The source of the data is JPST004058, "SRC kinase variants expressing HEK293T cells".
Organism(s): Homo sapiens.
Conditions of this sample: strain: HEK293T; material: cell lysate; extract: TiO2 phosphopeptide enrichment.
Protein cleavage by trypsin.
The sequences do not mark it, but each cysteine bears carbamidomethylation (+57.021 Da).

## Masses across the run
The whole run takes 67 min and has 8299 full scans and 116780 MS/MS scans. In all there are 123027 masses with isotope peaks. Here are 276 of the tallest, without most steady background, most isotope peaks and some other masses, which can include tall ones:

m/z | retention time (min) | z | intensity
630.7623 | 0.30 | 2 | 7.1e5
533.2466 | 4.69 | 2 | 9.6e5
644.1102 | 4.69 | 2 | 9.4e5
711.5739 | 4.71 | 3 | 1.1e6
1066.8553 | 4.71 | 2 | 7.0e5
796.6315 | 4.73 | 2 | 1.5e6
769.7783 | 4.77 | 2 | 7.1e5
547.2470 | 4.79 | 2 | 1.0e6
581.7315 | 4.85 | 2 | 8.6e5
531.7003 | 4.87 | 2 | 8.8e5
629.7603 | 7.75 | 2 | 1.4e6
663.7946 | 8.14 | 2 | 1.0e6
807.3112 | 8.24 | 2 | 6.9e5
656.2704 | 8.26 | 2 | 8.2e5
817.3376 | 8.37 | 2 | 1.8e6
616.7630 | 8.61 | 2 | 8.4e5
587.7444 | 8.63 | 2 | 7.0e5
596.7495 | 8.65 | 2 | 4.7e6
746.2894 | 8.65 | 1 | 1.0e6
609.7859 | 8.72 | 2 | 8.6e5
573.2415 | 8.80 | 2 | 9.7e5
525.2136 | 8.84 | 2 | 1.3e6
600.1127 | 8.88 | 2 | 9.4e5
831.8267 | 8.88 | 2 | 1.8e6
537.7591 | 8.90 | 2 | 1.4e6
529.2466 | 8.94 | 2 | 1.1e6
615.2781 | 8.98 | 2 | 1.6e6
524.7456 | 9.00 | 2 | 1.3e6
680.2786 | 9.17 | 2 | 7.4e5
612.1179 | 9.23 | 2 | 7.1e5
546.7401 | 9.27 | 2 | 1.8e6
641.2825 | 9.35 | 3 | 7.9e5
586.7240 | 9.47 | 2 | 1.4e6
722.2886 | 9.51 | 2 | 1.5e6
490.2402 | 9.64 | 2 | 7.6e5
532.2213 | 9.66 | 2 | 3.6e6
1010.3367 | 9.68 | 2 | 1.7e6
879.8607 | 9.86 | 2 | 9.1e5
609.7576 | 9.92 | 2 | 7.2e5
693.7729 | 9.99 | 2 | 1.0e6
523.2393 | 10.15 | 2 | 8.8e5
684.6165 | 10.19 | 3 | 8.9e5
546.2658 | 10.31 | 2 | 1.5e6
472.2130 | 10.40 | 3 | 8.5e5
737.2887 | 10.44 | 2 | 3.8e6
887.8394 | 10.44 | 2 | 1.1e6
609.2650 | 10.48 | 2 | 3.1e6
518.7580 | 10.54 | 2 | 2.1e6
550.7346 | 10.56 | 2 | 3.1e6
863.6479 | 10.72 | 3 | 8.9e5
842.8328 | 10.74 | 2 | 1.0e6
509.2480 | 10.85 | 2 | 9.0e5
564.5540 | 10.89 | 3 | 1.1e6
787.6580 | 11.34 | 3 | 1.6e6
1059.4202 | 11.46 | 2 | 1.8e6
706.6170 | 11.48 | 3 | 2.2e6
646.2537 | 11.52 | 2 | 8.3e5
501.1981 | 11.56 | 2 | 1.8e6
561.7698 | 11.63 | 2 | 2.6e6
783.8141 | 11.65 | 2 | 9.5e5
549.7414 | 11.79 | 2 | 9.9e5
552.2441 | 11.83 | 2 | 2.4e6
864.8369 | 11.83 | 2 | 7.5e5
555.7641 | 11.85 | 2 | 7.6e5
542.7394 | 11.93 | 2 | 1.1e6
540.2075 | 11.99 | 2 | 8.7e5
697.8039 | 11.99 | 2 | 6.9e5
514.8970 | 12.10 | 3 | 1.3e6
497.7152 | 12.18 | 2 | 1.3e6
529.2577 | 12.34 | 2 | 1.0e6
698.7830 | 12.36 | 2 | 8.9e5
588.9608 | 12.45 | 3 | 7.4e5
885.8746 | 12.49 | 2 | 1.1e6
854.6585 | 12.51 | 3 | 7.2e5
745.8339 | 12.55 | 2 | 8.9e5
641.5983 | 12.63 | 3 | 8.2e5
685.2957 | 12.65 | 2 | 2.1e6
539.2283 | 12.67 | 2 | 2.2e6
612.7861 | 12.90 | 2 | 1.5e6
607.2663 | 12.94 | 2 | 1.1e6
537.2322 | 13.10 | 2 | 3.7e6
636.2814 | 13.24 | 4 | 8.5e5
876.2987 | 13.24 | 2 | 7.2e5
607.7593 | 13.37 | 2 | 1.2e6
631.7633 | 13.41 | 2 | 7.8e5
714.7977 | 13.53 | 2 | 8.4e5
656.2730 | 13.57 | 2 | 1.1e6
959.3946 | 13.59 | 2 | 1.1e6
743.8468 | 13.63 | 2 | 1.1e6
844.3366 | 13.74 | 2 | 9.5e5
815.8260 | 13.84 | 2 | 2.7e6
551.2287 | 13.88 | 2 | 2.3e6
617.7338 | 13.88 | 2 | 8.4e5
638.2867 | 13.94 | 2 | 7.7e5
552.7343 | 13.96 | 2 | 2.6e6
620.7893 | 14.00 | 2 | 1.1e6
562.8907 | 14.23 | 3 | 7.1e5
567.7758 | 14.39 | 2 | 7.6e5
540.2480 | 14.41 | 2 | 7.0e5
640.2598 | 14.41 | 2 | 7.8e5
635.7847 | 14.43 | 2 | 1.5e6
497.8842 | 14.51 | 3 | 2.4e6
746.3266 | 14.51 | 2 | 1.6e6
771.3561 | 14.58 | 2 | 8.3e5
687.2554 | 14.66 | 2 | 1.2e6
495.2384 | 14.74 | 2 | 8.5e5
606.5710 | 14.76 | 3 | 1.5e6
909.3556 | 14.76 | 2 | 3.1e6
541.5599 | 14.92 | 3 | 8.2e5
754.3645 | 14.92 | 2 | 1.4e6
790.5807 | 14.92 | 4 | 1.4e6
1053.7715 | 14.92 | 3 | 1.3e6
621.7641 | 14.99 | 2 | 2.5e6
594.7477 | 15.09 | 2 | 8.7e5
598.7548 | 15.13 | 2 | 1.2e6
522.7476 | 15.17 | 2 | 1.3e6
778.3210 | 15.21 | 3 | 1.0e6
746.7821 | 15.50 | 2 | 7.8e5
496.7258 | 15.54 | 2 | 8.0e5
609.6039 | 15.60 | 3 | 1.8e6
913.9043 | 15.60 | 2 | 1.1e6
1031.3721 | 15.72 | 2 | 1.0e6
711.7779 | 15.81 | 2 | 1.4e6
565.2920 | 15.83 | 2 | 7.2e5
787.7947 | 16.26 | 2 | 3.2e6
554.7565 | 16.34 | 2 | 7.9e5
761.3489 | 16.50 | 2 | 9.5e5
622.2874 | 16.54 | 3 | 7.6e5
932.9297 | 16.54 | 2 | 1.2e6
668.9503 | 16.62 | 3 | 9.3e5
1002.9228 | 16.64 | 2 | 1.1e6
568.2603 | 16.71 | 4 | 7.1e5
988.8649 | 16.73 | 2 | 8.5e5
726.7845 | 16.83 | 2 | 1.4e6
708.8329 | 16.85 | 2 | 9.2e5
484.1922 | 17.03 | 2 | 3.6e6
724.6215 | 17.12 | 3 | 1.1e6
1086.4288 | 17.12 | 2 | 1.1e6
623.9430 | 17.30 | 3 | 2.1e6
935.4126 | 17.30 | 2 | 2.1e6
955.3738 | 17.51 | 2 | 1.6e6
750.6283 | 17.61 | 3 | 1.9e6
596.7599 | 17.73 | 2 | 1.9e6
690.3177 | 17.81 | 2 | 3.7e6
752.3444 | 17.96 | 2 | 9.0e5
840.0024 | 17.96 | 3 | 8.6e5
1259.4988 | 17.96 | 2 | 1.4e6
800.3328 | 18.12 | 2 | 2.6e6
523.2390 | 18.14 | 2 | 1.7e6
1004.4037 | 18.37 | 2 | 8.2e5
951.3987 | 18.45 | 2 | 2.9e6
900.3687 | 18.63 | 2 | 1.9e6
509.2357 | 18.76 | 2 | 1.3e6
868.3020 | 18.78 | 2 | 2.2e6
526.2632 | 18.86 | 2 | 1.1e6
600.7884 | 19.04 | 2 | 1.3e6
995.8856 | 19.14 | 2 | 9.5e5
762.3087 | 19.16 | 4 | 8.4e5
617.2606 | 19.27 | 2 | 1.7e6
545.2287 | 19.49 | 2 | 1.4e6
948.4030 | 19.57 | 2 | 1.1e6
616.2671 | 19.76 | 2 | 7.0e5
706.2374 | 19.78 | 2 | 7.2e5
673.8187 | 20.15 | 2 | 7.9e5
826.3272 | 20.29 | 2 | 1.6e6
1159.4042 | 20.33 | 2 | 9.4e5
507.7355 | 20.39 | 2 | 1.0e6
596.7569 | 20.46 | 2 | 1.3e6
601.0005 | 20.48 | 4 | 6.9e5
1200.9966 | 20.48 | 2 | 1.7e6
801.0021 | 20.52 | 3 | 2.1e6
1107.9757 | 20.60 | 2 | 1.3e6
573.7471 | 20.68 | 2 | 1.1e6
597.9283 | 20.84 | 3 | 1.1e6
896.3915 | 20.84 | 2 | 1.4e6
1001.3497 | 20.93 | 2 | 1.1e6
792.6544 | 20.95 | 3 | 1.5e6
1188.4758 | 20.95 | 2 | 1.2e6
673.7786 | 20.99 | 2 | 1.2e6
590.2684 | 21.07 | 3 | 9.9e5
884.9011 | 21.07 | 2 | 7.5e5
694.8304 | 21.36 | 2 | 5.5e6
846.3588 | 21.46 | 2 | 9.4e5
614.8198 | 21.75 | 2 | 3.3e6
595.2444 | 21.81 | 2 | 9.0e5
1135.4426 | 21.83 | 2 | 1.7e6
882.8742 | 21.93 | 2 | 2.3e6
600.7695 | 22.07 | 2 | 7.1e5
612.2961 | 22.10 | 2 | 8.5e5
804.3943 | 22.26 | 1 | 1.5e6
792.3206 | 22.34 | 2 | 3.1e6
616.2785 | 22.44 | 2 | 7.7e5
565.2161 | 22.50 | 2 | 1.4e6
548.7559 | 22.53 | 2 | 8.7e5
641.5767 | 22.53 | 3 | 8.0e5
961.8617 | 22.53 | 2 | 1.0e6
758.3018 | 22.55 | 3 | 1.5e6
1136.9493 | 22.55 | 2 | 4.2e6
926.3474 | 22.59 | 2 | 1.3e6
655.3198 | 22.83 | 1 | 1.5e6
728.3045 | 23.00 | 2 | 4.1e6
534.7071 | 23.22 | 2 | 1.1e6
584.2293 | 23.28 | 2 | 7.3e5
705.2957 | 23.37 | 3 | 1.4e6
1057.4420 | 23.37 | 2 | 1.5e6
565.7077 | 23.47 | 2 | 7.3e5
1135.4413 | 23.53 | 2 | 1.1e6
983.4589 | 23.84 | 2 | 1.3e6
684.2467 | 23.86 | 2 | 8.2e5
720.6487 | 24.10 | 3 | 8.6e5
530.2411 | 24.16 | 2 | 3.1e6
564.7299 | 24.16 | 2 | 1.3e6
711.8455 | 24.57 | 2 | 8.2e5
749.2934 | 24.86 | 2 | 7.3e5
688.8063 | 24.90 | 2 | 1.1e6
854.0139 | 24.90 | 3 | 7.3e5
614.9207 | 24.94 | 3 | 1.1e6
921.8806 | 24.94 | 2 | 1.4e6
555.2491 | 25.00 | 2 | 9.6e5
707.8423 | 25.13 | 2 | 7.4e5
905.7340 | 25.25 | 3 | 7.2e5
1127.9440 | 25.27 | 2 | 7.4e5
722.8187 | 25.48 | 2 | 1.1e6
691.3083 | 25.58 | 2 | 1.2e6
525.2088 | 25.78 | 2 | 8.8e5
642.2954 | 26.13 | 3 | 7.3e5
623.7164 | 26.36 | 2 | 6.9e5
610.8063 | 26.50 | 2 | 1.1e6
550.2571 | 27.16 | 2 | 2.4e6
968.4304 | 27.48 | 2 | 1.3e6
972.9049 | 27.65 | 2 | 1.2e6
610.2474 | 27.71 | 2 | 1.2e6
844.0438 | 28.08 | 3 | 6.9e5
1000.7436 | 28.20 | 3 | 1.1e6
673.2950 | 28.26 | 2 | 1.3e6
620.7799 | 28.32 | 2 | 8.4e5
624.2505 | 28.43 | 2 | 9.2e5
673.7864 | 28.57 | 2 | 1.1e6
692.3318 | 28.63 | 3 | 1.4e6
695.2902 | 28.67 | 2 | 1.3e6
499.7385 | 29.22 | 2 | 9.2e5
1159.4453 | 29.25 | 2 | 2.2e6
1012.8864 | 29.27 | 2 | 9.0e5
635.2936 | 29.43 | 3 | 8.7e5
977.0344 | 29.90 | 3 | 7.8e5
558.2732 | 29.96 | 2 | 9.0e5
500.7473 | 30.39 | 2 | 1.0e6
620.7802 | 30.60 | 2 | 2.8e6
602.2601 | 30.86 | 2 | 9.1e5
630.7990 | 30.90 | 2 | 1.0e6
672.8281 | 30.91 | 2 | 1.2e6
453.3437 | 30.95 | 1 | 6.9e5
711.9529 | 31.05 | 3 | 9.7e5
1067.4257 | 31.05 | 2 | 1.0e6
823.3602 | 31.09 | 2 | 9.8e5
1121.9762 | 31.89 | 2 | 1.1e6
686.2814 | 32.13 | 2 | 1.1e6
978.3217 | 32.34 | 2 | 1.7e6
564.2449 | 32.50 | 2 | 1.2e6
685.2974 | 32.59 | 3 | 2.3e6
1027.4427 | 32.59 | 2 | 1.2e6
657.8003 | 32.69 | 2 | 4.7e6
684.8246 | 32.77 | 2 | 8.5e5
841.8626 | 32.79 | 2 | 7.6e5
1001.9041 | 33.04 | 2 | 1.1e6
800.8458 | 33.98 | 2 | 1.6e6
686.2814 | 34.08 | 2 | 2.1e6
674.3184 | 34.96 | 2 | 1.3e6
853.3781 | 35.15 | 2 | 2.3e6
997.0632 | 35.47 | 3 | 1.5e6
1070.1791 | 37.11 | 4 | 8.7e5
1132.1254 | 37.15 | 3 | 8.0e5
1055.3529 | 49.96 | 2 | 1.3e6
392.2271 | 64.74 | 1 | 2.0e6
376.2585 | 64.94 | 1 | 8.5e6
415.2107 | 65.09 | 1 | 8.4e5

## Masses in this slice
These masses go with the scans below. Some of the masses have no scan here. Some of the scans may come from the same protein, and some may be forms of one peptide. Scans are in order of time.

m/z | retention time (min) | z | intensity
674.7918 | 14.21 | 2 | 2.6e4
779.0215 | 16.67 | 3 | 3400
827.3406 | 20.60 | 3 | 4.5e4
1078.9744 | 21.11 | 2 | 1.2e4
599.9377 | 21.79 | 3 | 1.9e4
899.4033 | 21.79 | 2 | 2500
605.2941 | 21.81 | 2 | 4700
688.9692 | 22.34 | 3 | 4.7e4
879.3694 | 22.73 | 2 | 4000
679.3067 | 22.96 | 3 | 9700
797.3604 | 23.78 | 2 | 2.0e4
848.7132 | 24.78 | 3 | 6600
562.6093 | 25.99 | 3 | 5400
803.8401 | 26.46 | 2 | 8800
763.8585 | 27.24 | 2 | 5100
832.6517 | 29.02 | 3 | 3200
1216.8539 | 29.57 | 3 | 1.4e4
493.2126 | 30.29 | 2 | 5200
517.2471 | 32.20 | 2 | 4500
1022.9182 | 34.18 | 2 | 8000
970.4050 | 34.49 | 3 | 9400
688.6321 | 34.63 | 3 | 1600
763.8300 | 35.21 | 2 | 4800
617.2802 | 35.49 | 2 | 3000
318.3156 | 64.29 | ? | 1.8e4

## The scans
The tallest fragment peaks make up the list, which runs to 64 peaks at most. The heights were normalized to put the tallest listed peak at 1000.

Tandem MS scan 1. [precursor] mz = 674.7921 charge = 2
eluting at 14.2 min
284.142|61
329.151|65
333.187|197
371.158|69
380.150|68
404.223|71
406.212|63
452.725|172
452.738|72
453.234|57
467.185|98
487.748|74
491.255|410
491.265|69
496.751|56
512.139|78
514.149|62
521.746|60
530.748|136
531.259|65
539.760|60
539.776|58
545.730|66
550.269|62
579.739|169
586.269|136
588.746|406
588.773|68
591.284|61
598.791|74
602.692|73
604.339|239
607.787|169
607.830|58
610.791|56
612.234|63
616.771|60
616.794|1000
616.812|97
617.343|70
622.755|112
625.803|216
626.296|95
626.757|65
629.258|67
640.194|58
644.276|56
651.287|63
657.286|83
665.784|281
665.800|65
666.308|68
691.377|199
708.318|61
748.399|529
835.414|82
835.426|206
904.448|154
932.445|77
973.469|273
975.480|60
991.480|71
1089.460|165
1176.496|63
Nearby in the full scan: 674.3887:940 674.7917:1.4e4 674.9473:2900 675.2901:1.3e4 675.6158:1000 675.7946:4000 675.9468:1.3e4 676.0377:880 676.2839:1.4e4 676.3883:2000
Peak annotations:
- 333.187: y3
- 404.223: y4
- 491.255: y5
- 604.339: y6
- 691.377: y7
- 748.399: y8
- 835.426: y9
- 1089.460: y11
- 1176.496: y12
- 588.746: y12++
- 514.149: b5
- 904.448: y10-H3PO4
- 452.725: y10-H3PO4++
- 991.480: y11-H3PO4
- 539.760: y12-H3PO4++
- 579.739: y12-H2O++
- 329.151: b4-H2O
- 640.194: b7-H2O
- 625.803: precursor-H3PO4++
- 665.784: precursor-H2O++
Proposed sequence: ATSSS[+79.9663]SGSLSATGR 85%; or ATSS[+79.9663]SSGSLSATGR 10%

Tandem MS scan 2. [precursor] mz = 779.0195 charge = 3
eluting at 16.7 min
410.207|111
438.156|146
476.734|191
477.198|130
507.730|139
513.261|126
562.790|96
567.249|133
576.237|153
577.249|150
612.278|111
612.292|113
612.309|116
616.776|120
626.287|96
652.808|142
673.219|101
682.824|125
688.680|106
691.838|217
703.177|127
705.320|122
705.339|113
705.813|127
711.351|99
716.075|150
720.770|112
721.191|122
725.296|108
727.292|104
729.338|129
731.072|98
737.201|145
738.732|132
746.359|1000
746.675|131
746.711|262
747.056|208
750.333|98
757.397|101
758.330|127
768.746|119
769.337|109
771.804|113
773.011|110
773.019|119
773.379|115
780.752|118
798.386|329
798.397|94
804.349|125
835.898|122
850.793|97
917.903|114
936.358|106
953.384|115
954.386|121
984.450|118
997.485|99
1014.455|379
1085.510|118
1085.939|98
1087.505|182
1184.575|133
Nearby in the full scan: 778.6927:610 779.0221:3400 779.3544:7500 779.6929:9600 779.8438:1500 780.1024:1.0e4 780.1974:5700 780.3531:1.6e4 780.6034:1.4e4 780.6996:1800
Peak annotations:
- 612.278: y5
- 711.351: y6
- 798.386: y7
- 1014.455: y9
- 507.730: y9++
- 1085.510: y10
- 1184.575: y11
- 691.838: y13++
- 438.156: b3
- 953.384: b7
- 477.198: b7++
- 576.237: b9++
- 769.337: b13++
- 682.824: y13-H2O++
- 936.358: b7-NH3
- 476.734: b8-H3PO4++
- 567.249: b9-H2O++
- 616.776: b10-H2O++
- 612.309: b11-H3PO4++
- 804.349: b14-NH3++
- 917.903: b16-H2O++
- 746.359: precursor-H3PO4+++
- 773.019: precursor-H2O+++
- 954.386: b7 isotope
Proposed sequence: RNS[+79.9663]RTEEPTVASESVENGHR 65%; or RNSRT[+79.9663]EEPTVASESVENGHR 25%

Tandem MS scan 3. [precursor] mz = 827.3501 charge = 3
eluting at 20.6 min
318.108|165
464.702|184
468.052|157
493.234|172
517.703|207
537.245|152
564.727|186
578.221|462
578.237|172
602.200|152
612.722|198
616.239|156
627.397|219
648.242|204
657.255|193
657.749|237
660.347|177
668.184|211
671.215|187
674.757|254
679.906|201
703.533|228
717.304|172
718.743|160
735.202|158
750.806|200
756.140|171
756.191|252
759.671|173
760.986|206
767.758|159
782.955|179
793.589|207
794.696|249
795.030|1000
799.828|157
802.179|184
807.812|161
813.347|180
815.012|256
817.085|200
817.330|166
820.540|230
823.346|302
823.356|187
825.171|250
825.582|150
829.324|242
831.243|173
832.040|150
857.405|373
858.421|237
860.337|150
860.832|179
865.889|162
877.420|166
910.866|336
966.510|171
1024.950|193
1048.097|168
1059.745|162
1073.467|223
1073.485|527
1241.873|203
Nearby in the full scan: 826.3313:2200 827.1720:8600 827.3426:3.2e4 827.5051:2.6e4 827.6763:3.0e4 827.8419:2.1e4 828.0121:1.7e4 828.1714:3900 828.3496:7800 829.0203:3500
Peak annotations:
- 517.703: y9++
- 860.337: y16++
- 910.866: y17++
- 807.812: y15-H2O++
- 493.234: b10-NH3++
- 794.696: precursor-H3PO4+++
- 860.832: y16++ isotope
Proposed sequence: DKTESVTSGPMSPEGS[+79.9663]PSKS[+79.9663]PSK 15%; or DKTESVTSGPMSPEGSPS[+79.9663]KS[+79.9663]PSK 10%; or DKTESVTSGPMSPEGSPSKS[+79.9663]PS[+79.9663]K 10%; or DKTESVTSGPMSPEGS[+79.9663]PS[+79.9663]KSPSK 5%

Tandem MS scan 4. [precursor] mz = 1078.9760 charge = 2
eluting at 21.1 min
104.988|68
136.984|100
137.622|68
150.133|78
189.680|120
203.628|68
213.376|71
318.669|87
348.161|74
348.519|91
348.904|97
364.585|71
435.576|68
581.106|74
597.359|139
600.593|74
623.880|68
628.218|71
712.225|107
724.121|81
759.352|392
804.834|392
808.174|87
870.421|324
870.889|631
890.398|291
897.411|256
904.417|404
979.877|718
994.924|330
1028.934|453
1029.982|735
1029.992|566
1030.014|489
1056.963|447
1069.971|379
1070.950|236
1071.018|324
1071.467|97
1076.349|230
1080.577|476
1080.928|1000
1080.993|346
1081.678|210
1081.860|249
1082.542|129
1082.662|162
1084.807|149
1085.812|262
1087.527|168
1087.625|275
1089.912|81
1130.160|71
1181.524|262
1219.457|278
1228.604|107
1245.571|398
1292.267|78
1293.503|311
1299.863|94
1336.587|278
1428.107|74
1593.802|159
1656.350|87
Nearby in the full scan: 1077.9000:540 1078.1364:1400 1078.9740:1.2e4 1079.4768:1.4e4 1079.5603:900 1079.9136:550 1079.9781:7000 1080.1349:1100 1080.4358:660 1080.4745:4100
Peak annotations:
- 897.411: y8
- 870.889: y17++
- 759.352: b8
- 890.398: b9
- 1082.542: y11-H3PO4
- 1029.982: precursor-H3PO4++
- 1069.971: precursor-H2O++
Proposed sequence: TESVTSGPMSPEGSPSKS[+79.9663]PSK 40%; or TESVTSGPMSPEGSPSKSPS[+79.9663]K 35%; or TESVTSGPMSPEGSPS[+79.9663]KSPSK 10%

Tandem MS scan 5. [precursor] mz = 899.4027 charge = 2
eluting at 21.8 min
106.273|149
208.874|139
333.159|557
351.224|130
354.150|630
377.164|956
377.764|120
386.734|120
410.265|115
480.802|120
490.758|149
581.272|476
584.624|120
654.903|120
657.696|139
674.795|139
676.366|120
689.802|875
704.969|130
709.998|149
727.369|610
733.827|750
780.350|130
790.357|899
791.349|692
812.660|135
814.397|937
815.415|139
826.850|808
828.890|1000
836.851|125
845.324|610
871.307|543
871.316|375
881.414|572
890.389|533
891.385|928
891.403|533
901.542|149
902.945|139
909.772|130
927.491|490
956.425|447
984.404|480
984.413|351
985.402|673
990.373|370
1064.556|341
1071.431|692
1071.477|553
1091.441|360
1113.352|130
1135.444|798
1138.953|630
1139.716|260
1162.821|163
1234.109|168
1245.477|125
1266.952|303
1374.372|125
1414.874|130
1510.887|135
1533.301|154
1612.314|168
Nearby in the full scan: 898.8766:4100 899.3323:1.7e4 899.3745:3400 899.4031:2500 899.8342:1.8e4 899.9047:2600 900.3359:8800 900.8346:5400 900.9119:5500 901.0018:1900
Peak annotations:
- 727.369: y6
- 814.397: y7
- 927.491: y8
- 1064.556: y9
- 689.802: y11++
- 790.357: y13++
- 333.159: b3
- 871.316: b7
- 984.404: b8
- 1071.431: b9
- 890.389: precursor-H2O++
Proposed sequence: AFNSY[+79.9663]AHLSHSQDIK 99%

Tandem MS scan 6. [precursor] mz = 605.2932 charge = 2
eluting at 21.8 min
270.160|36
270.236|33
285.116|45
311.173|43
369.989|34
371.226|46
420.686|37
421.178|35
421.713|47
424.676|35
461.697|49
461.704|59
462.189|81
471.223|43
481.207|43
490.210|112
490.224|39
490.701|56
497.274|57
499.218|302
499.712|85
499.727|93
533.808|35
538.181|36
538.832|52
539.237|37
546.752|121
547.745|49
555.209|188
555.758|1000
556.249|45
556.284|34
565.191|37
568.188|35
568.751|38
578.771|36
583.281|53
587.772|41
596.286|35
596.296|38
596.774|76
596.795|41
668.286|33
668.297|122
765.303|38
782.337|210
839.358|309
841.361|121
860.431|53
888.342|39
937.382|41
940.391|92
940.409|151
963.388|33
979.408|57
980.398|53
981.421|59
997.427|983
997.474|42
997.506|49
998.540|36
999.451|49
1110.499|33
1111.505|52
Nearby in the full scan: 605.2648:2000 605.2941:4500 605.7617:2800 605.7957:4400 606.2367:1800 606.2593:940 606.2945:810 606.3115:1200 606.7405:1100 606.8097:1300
Peak annotations:
- 555.209: y3
- 668.297: y4
- 782.337: y5
- 839.358: y6
- 940.409: y7
- 997.427: y8
- 499.218: y8++
- 1110.499: y9
- 555.758: y9++
- 371.226: b4
- 538.181: y3-NH3
- 765.303: y5-NH3
- 461.697: y7-H2O++
- 462.189: y7-NH3++
- 979.408: y8-H2O
- 980.398: y8-NH3
- 490.210: y8-H2O++
- 490.701: y8-NH3++
- 546.752: y9-H2O++
- 596.286: precursor-H2O++
- 596.774: precursor-NH3++
Proposed sequence: VLGTGNLY[+79.9663]HR 99%

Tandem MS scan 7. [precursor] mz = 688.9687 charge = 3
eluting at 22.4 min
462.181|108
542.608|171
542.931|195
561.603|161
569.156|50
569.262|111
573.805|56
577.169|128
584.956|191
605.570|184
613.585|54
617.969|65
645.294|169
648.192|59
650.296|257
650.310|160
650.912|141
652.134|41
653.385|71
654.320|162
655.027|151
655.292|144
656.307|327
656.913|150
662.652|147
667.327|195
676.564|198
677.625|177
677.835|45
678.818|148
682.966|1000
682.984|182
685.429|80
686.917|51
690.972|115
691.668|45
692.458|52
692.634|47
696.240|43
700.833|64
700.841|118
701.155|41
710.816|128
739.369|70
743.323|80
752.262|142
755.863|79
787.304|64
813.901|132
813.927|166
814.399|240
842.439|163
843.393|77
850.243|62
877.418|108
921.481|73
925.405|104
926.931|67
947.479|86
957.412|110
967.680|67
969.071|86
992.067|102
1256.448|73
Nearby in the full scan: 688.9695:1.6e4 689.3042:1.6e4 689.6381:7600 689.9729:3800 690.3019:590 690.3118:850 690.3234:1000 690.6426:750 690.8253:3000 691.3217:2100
Peak annotations:
- 700.841: y14++
- 925.405: y19++
- 752.262: b8
- 1256.448: b14
- 755.863: y16-H2O++
- 577.169: b6-NH3
- 648.192: b7-NH3
- 656.307: precursor-H3PO4+++
- 682.966: precursor-H2O+++
Proposed sequence: QSS[+79.9663]GPGASSGTSGDHGELVVR 45%; or QS[+79.9663]SGPGASSGTSGDHGELVVR 10%

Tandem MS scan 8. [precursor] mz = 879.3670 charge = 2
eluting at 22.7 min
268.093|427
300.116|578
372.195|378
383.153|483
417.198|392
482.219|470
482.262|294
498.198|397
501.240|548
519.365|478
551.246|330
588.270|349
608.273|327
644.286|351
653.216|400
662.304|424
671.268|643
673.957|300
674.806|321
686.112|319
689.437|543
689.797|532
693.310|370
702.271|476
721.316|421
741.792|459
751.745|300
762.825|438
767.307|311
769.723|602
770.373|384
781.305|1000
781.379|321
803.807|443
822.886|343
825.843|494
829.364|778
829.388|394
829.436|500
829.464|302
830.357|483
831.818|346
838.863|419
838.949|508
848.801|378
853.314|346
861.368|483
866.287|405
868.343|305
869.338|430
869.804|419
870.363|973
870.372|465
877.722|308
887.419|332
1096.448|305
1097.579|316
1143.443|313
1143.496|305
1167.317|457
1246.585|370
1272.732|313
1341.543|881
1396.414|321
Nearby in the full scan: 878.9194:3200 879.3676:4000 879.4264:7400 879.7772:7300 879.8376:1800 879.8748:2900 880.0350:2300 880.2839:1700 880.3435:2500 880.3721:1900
Peak annotations:
- 498.198: y4
- 781.305: y7
- 868.343: y8
- 1096.448: y10
- 1341.543: y13
- 671.268: y13++
- 417.198: b4
- 662.304: b7
- 770.373: y8-H3PO4
- 300.116: b3-H2O
- 644.286: b7-H2O
- 870.363: precursor-H2O++
Proposed sequence: TESVTSGPMSPEGS[+79.9663]PSK 60%; or TESVTSGPMSPEGSPS[+79.9663]K 30%

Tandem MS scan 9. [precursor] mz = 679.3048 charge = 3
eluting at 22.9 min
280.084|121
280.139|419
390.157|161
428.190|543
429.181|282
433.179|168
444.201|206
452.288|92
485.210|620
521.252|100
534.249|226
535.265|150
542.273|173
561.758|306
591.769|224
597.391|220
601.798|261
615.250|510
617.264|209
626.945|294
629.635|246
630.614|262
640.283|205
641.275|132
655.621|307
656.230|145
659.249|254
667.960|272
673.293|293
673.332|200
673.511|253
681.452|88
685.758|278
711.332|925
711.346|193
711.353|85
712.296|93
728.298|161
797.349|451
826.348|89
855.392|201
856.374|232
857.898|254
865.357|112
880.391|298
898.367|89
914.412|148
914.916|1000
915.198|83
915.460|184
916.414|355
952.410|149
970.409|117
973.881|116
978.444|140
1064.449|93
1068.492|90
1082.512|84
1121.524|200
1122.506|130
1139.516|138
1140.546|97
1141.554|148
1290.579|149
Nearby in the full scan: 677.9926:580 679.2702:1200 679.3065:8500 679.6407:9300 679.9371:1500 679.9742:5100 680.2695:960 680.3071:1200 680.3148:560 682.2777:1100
Peak annotations:
- 640.283: y4
- 428.190: y6++
- 485.210: y7++
- 1082.512: y8
- 1139.516: y9
- 711.332: y12++
- 797.349: y14++
- 914.412: y16++
- 655.621: y17+++
- 280.139: b3
- 615.250: b6
- 712.296: b7
- 826.348: b8
- 534.249: b11++
- 1121.524: y9-H2O
- 1122.506: y9-NH3
- 561.758: y9-NH3++
- 673.293: precursor-H2O+++
Proposed sequence: AHAYGDPNAGLNSQLHY[+79.9663]K 99%

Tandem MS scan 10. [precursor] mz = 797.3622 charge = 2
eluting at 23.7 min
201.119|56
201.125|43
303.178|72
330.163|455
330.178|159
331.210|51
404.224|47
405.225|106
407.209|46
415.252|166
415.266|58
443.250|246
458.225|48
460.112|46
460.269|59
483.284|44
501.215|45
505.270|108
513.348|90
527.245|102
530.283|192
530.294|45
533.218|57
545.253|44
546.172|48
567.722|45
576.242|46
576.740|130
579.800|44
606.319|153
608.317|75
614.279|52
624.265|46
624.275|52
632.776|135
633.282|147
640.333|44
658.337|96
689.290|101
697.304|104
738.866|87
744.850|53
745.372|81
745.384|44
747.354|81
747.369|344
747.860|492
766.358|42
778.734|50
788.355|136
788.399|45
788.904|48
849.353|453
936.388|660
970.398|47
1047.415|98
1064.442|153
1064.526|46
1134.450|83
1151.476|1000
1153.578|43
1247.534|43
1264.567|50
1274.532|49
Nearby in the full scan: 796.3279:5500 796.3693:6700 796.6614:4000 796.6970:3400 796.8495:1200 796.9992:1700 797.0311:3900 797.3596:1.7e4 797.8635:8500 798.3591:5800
Peak annotations:
- 303.178: y2
- 404.224: y3
- 505.270: y4
- 606.319: y5
- 849.353: y6
- 936.388: y7
- 1064.442: y8
- 1151.476: y9
- 576.242: y9++
- 1264.567: y10
- 632.776: y10++
- 697.304: y11++
- 201.125: b2
- 330.163: b3
- 443.250: b4
- 530.283: b5
- 658.337: b6
- 745.372: b7
- 1047.415: y8-NH3
- 1134.450: y9-NH3
- 567.722: y9-NH3++
- 1247.534: y10-NH3
- 624.265: y10-NH3++
- 744.850: y12-H2O++
- 640.333: b6-H2O
- 970.398: b8-H2O
- 1274.532: b11-NH3
- 788.355: precursor-H2O++
- 458.225: internal EISQ
- 633.282: y10++ isotope
Proposed sequence: SLEISQSY[+79.9663]TTTQR 99%

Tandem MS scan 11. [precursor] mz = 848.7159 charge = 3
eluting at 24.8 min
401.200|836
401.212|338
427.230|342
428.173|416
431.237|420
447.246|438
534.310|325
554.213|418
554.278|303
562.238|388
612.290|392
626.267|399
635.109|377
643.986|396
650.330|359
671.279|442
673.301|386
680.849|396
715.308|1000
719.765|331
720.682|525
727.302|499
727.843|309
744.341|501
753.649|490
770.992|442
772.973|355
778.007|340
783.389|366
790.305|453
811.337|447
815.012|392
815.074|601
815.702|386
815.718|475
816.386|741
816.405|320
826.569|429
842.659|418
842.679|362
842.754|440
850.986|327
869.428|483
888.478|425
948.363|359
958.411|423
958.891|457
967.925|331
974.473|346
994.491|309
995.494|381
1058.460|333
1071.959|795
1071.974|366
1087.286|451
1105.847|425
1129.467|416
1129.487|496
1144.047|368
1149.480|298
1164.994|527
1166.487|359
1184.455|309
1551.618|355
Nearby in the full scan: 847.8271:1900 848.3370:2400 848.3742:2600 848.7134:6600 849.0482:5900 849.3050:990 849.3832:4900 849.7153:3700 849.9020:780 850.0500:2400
Peak annotations:
- 869.428: y9
- 562.238: y11++
- 626.267: y13++
- 727.302: y15++
- 811.337: y17++
- 994.491: b11
- 612.290: y6-H2O
- 995.494: b11 isotope
Proposed sequence: GGAHLTESVAAPDSGASS[+79.9663]PAAAEPGEK 45%; or GGAHLTESVAAPDSGAS[+79.9663]SPAAAEPGEK 10%

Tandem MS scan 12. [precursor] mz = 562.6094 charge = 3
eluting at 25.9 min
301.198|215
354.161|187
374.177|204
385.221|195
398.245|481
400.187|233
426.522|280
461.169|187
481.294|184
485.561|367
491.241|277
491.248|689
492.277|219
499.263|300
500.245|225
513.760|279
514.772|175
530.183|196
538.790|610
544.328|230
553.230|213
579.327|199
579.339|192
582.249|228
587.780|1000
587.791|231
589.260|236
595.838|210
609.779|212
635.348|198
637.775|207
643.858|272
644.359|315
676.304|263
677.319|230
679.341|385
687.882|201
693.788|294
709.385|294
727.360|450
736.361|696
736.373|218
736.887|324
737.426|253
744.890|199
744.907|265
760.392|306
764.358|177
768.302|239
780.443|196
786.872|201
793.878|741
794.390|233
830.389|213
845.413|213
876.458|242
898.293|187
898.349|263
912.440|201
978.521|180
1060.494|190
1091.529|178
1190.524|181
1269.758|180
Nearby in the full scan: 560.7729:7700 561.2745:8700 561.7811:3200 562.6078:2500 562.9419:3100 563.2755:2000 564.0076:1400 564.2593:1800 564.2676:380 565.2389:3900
Peak annotations:
- 398.245: y4
- 676.304: y6
- 374.177: y7++
- 587.780: y11++
- 736.361: y14++
- 491.248: y14+++
- 793.878: y15++
- 538.790: y11-H3PO4++
- 643.858: y13-H3PO4++
- 727.360: y14-H2O++
- 744.890: y15-H3PO4++
- 644.359: y13-H3PO4++ isotope
Proposed sequence: VDSPLPSDKAPT[+79.9663]PPGK 90%

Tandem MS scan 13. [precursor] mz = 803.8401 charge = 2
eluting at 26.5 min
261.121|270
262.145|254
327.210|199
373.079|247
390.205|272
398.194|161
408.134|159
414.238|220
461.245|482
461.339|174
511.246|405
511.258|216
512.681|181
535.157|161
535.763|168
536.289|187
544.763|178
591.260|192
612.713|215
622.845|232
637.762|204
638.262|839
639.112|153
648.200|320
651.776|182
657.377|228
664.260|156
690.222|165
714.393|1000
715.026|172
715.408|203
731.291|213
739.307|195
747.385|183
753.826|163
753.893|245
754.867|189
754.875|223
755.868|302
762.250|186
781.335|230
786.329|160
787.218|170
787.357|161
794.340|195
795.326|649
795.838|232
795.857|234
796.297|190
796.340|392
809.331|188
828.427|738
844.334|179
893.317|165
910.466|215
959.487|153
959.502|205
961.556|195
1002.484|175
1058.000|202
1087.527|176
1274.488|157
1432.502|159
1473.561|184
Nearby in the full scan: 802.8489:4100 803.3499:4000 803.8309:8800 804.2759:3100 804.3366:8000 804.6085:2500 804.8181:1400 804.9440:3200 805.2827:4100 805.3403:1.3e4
Peak annotations:
- 390.205: y4
- 461.245: y5
- 657.377: y7
- 714.393: y8
- 828.427: y9
- 959.487: y10
- 1087.527: y11
- 648.200: b4
- 1274.488: b11
- 535.763: y11-NH3++
- 795.326: precursor-NH3++
Proposed sequence: FY[+79.9663]EQMNGPVAGASR 99%

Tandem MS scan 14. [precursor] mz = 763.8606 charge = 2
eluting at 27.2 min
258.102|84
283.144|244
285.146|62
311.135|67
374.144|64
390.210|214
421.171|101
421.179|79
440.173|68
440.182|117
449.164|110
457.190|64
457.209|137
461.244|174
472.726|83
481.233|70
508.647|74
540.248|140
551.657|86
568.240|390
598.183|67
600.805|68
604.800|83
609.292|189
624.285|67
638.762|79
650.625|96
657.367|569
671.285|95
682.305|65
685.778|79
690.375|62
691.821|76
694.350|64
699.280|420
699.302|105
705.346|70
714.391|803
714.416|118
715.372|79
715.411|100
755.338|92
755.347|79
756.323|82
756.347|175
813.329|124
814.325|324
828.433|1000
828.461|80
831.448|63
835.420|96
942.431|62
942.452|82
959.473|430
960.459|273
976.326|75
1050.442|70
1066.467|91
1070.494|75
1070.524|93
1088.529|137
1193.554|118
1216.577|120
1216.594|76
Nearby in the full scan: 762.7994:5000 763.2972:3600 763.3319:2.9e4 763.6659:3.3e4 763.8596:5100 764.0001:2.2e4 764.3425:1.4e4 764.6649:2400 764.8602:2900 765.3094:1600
Compared with scan 13, the neutral mass is about 79.96 Da lighter. Recurring here: scan 13's y4, y5, y7, y8, y9 and y10. Shifted by that mass: scan 13's b4 to 568.240.
Peak annotations:
- 390.210: y4
- 461.244: y5
- 657.367: y7
- 714.391: y8
- 828.433: y9
- 959.473: y10
- 1216.577: y12
- 440.182: b3
- 568.240: b4
- 699.280: b5
- 813.329: b6
- 1066.467: b9
- 942.452: y10-NH3
- 283.144: a2
- 540.248: a4
- 671.285: a5
- 755.347: precursor-NH3++
- 421.171: internal YEQ
Proposed sequence: FYEQMNGPVAGASR 99%

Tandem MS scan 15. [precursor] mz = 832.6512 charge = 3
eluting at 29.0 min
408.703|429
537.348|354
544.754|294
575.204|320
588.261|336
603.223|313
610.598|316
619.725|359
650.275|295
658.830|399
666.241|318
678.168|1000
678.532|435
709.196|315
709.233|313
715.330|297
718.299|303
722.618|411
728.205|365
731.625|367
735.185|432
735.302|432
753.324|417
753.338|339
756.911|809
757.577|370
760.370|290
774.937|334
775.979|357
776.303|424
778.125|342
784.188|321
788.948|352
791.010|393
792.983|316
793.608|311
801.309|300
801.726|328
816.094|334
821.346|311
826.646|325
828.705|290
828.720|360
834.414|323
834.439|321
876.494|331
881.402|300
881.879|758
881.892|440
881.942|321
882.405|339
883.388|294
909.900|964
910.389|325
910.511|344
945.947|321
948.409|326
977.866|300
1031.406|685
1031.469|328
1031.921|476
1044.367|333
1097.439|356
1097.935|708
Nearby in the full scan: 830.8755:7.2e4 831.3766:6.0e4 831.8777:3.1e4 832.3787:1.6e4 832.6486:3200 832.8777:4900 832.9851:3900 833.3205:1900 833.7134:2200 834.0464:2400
Peak annotations:
- 909.900: y17++
- 1031.406: y18++
- 731.625: y19+++
- 678.168: b5
- 735.185: b6
- 826.646: precursor-H2O+++
Proposed sequence: DGMMY[+79.9663]GPPVGTY[+79.9663]HDPSAQEAGR 45%; or DGMMY[+79.9663]GPPVGTYHDPS[+79.9663]AQEAGR 10%

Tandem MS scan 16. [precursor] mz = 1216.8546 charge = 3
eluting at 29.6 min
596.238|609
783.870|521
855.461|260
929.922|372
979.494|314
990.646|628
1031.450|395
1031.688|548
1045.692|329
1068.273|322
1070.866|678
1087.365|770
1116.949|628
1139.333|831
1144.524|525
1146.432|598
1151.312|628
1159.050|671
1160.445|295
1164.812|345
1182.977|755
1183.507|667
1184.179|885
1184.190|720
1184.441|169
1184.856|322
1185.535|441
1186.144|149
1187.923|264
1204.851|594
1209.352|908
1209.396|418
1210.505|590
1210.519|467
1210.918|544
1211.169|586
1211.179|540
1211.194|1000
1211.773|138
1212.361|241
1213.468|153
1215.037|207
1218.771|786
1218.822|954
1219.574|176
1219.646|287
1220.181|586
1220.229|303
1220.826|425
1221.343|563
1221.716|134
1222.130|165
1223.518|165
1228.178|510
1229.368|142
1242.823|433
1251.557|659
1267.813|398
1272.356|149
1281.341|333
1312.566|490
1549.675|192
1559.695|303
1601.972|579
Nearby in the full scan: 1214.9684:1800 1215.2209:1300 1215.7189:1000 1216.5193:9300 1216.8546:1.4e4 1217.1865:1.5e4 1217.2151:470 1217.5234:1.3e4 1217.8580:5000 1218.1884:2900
Peak annotations: nothing assigned
Proposed sequence: unknown

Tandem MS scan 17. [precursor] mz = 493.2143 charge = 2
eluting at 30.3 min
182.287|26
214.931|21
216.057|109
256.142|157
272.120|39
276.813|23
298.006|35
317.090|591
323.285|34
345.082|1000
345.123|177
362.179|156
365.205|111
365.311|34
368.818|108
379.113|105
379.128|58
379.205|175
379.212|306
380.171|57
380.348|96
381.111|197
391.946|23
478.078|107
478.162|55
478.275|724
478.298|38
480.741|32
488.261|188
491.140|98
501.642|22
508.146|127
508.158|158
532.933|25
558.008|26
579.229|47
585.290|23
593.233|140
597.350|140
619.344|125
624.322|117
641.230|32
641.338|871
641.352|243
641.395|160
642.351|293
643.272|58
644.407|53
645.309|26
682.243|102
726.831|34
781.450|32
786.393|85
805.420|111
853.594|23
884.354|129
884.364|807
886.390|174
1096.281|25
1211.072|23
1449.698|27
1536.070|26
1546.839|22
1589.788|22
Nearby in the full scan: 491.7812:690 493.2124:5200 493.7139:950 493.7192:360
Peak annotations:
- 379.212: y3
- 478.275: y4
- 641.338: y5
- 884.364: y6
- 345.082: b2
- 508.146: b3
- 362.179: y3-NH3
- 317.090: a2
Proposed sequence: TY[+79.9663]YVFGR 99%

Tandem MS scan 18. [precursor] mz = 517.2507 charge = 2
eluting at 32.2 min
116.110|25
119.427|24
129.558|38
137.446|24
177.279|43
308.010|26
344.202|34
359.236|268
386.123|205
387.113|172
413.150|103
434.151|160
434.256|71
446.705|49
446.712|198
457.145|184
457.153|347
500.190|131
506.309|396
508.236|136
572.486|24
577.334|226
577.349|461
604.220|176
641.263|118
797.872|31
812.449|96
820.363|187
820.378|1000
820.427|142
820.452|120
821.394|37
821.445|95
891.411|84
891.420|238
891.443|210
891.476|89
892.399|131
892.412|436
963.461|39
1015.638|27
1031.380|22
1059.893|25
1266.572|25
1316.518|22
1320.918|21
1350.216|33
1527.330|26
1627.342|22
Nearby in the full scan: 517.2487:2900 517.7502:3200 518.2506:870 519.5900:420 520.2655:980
Peak annotations:
- 359.236: y3
- 506.309: y4
- 577.349: y5
- 820.378: y6
- 891.411: y7
- 457.145: b4
- 508.236: precursor-H2O++
Proposed sequence: AAAY[+79.9663]AFAIR 99%

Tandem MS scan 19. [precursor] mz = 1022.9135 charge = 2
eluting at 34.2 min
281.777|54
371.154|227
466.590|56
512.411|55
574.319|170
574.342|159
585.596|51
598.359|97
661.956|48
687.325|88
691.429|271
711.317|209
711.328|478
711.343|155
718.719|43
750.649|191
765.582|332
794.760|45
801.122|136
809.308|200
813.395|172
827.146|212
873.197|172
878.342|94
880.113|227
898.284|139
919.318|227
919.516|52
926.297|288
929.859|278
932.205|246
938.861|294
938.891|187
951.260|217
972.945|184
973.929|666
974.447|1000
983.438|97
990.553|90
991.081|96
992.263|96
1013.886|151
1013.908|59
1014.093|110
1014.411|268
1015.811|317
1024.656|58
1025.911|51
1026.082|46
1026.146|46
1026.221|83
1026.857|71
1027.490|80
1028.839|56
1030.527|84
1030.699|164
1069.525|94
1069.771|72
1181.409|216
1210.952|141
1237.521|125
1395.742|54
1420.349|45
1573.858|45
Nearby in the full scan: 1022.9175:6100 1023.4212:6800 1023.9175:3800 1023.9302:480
Peak annotations:
- 1069.525: y8
- 938.861: y15++
- 371.154: b4
- 809.308: b8
- 929.859: y15-H2O++
- 711.328: b8-H3PO4
- 878.342: b9-H3PO4
- 973.929: precursor-H3PO4++
- 1013.908: precursor-H2O++
- 1014.411: precursor-NH3++
Proposed sequence: APSDT[+79.9663]GSLS[+79.9663]PPWDQDRR 40%; or APSDTGS[+79.9663]LS[+79.9663]PPWDQDRR 25%; or APS[+79.9663]DTGSLS[+79.9663]PPWDQDRR 20%

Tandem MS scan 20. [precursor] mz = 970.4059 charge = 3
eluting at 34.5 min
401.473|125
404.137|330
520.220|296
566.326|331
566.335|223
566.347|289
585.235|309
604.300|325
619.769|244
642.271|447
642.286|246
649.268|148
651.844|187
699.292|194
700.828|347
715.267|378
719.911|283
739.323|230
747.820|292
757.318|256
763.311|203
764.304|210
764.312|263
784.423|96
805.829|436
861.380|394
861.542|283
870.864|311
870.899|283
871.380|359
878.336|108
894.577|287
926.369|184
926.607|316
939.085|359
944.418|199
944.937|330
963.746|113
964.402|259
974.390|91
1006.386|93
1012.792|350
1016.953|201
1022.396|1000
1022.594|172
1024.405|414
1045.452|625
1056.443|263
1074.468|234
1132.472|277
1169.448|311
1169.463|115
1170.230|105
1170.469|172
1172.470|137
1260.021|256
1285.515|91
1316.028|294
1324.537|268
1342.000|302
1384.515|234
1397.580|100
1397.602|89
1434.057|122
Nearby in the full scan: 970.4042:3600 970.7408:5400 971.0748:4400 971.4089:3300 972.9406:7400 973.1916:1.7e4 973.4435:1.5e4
Peak annotations:
- 520.220: y4
- 649.268: y5
- 763.311: y6
- 878.336: y7
- 1022.396: y9
- 1169.463: y10
- 585.235: y10++
- 1397.580: y12
- 699.292: y12++
- 566.326: b6
- 870.864: b16++
- 944.418: b17++
- 1260.021: b23++
- 1324.537: b24++
- 747.820: b14-H2O++
- 805.829: b15-NH3++
- 1316.028: b24-NH3++
- 964.402: precursor-H2O+++
Proposed sequence: KPATPAEDDEDDDIDLFGSDNEEEDK 90%

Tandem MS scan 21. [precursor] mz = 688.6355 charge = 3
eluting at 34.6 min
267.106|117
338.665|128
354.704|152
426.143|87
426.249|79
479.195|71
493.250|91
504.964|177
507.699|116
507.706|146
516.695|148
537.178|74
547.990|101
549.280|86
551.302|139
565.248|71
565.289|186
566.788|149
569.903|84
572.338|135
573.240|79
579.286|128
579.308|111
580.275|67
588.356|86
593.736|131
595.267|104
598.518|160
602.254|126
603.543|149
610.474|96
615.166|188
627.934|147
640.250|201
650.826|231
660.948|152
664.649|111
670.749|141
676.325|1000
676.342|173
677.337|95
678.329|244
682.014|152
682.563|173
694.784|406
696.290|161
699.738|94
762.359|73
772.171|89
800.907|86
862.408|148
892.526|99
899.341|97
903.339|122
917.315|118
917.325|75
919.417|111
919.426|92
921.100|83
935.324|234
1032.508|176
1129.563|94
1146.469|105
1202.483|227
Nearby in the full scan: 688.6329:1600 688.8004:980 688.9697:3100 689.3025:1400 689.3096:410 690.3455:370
Peak annotations:
- 676.325: y6
- 338.665: y6++
- 862.408: y7
- 919.426: y8
- 1032.508: y9
- 1129.563: y10
- 565.289: y10++
- 267.106: b2
- 935.324: b8
- 516.695: b9++
- 573.240: b10++
- 1202.483: b11
- 694.784: b12++
- 917.315: b8-H2O
Proposed sequence: EHSPY[+79.9663]GPSPLGWPSSETR 90%

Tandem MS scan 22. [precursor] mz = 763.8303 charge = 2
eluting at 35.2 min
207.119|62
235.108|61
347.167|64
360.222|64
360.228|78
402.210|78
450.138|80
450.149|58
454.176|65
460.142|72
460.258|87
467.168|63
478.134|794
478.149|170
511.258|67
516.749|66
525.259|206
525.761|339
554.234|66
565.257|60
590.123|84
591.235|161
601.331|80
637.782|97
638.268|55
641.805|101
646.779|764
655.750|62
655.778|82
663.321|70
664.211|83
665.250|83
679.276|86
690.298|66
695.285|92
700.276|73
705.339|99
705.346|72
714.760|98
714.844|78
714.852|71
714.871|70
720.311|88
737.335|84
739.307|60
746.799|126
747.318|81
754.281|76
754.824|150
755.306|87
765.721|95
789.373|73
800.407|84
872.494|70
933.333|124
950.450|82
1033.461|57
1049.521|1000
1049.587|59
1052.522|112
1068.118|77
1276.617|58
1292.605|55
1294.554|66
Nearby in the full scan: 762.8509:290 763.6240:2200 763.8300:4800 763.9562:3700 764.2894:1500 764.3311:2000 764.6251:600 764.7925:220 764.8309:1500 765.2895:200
Peak annotations:
- 360.222: y3
- 1049.521: y8
- 525.259: y8++
- 646.779: y9++
- 720.311: y10++
- 235.108: b2
- 478.134: b3
- 516.749: y8-NH3++
- 638.268: y9-NH3++
- 450.138: a3
- 714.844: precursor-H3PO4++
- 754.824: precursor-H2O++
- 755.306: precursor-NH3++
- 454.176: internal PY[+79.9663]I
- 591.235: internal PY[+79.9663]IH
- 690.298: internal PY[+79.9663]IHV
- 789.373: internal PY[+79.9663]IHVV
Proposed sequence: SFY[+79.9663]PY[+79.9663]IHVVNK 90%

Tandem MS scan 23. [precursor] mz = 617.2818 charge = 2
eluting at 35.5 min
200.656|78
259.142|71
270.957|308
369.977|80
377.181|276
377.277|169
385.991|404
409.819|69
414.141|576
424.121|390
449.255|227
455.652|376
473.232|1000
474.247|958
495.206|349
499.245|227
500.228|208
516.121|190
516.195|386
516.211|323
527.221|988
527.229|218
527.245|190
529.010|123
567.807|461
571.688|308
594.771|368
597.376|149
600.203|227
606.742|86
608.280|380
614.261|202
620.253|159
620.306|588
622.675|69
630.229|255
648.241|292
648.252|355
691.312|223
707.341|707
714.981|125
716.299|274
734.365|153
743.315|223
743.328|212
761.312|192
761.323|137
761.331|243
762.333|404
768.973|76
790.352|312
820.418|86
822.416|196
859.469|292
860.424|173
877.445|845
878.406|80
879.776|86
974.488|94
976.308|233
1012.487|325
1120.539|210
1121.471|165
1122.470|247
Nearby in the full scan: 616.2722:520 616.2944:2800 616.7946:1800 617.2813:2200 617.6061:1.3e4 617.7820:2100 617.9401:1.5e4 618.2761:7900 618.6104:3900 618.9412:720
Peak annotations:
- 473.232: y4
- 620.306: y5
- 707.341: y6
- 820.418: y7
- 877.445: y8
- 414.141: b3
- 527.229: b4
- 614.261: b5
- 761.323: b6
- 860.424: y8-NH3
- 743.315: b6-H2O
- 608.280: precursor-H2O++
Proposed sequence: IY[+79.9663]GISFPDNK 98%

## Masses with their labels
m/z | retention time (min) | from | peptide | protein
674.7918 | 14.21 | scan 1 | ATSSS[+79.9663]SGSLSATGR (site uncertain) | LMNB2
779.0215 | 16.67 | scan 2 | RNS[+79.9663]RTEEPTVASESVENGHR (site uncertain) | NCOA6
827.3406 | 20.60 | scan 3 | DKTESVTSGPMSPEGS[+79.9663]PSKS[+79.9663]PSK (only a guess) | ADD2, if the peptide is right
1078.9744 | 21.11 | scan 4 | TESVTSGPMSPEGSPSKS[+79.9663]PSK (site uncertain) | ADD2
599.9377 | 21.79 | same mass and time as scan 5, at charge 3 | AFNSY[+79.9663]AHLSHSQDIK | TCF20
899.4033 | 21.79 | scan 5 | AFNSY[+79.9663]AHLSHSQDIK | TCF20
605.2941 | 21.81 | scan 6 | VLGTGNLY[+79.9663]HR | KIF14
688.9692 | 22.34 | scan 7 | QSS[+79.9663]GPGASSGTSGDHGELVVR (only a guess) | a variant or close relative of EEF1D, if the peptide is right
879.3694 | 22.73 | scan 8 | TESVTSGPMSPEGS[+79.9663]PSK (site uncertain) | ADD2
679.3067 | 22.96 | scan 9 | AHAYGDPNAGLNSQLHY[+79.9663]K | TCF20
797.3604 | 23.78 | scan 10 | SLEISQSY[+79.9663]TTTQR | ATM
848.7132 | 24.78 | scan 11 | GGAHLTESVAAPDSGASS[+79.9663]PAAAEPGEK (only a guess) | MAP3K1, if the peptide is right
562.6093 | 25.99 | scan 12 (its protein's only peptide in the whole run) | VDSPLPSDKAPT[+79.9663]PPGK | TMEM115 (rests on one peptide)
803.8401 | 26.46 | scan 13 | FY[+79.9663]EQMNGPVAGASR | EEF1D
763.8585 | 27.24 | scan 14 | FYEQMNGPVAGASR | EEF1D
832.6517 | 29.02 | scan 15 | DGMMY[+79.9663]GPPVGTY[+79.9663]HDPSAQEAGR (only a guess) | TCF20, if the peptide is right
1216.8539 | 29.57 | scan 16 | not assigned | -
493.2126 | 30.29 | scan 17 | TY[+79.9663]YVFGR | KIF14
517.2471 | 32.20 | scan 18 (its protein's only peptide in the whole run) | AAAY[+79.9663]AFAIR | TUG1 (rests on one peptide)
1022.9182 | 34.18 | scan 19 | APSDT[+79.9663]GSLS[+79.9663]PPWDQDRR (site uncertain) | MIA2
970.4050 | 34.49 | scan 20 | KPATPAEDDEDDDIDLFGSDNEEEDK | EEF1D
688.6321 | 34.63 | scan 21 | EHSPY[+79.9663]GPSPLGWPSSETR | MIA2
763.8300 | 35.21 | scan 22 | SFY[+79.9663]PY[+79.9663]IHVVNK | TCF20
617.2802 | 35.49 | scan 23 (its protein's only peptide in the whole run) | IY[+79.9663]GISFPDNK | TARS3 (rests on one peptide)
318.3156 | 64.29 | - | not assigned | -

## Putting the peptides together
- Scans 4 and 8: 2 peptides of Beta-adducin (ADD2, P35612). These scans cover residues 684-704 of its 726 residues. Scan 3 may belong here too.
- Scans 5, 9 and 22: 3 peptides of Transcription factor 20 (TCF20, Q9UGU0). These scans cover residues 1069-1086, 1295-1309 and 1630-1640 of its 1960 residues. Scan 15 may belong here too.
- Scans 6 and 17: 2 peptides of Kinesin-like protein KIF14 (KIF14, Q15058). These scans cover residues 248-257 and 1106-1112 of its 1648 residues.
- Scans 13, 14 and 20: 2 peptides of Elongation factor 1-delta (EEF1D, P29692). These scans cover residues 25-38 and 144-169 of its 281 residues. Scan 7 may belong here too.
- Scans 19 and 21: 2 peptides of Melanoma inhibitory activity protein 2 (MIA2, Q96PC5). These scans cover residues 1123-1140 and 1196-1212 of its 1412 residues.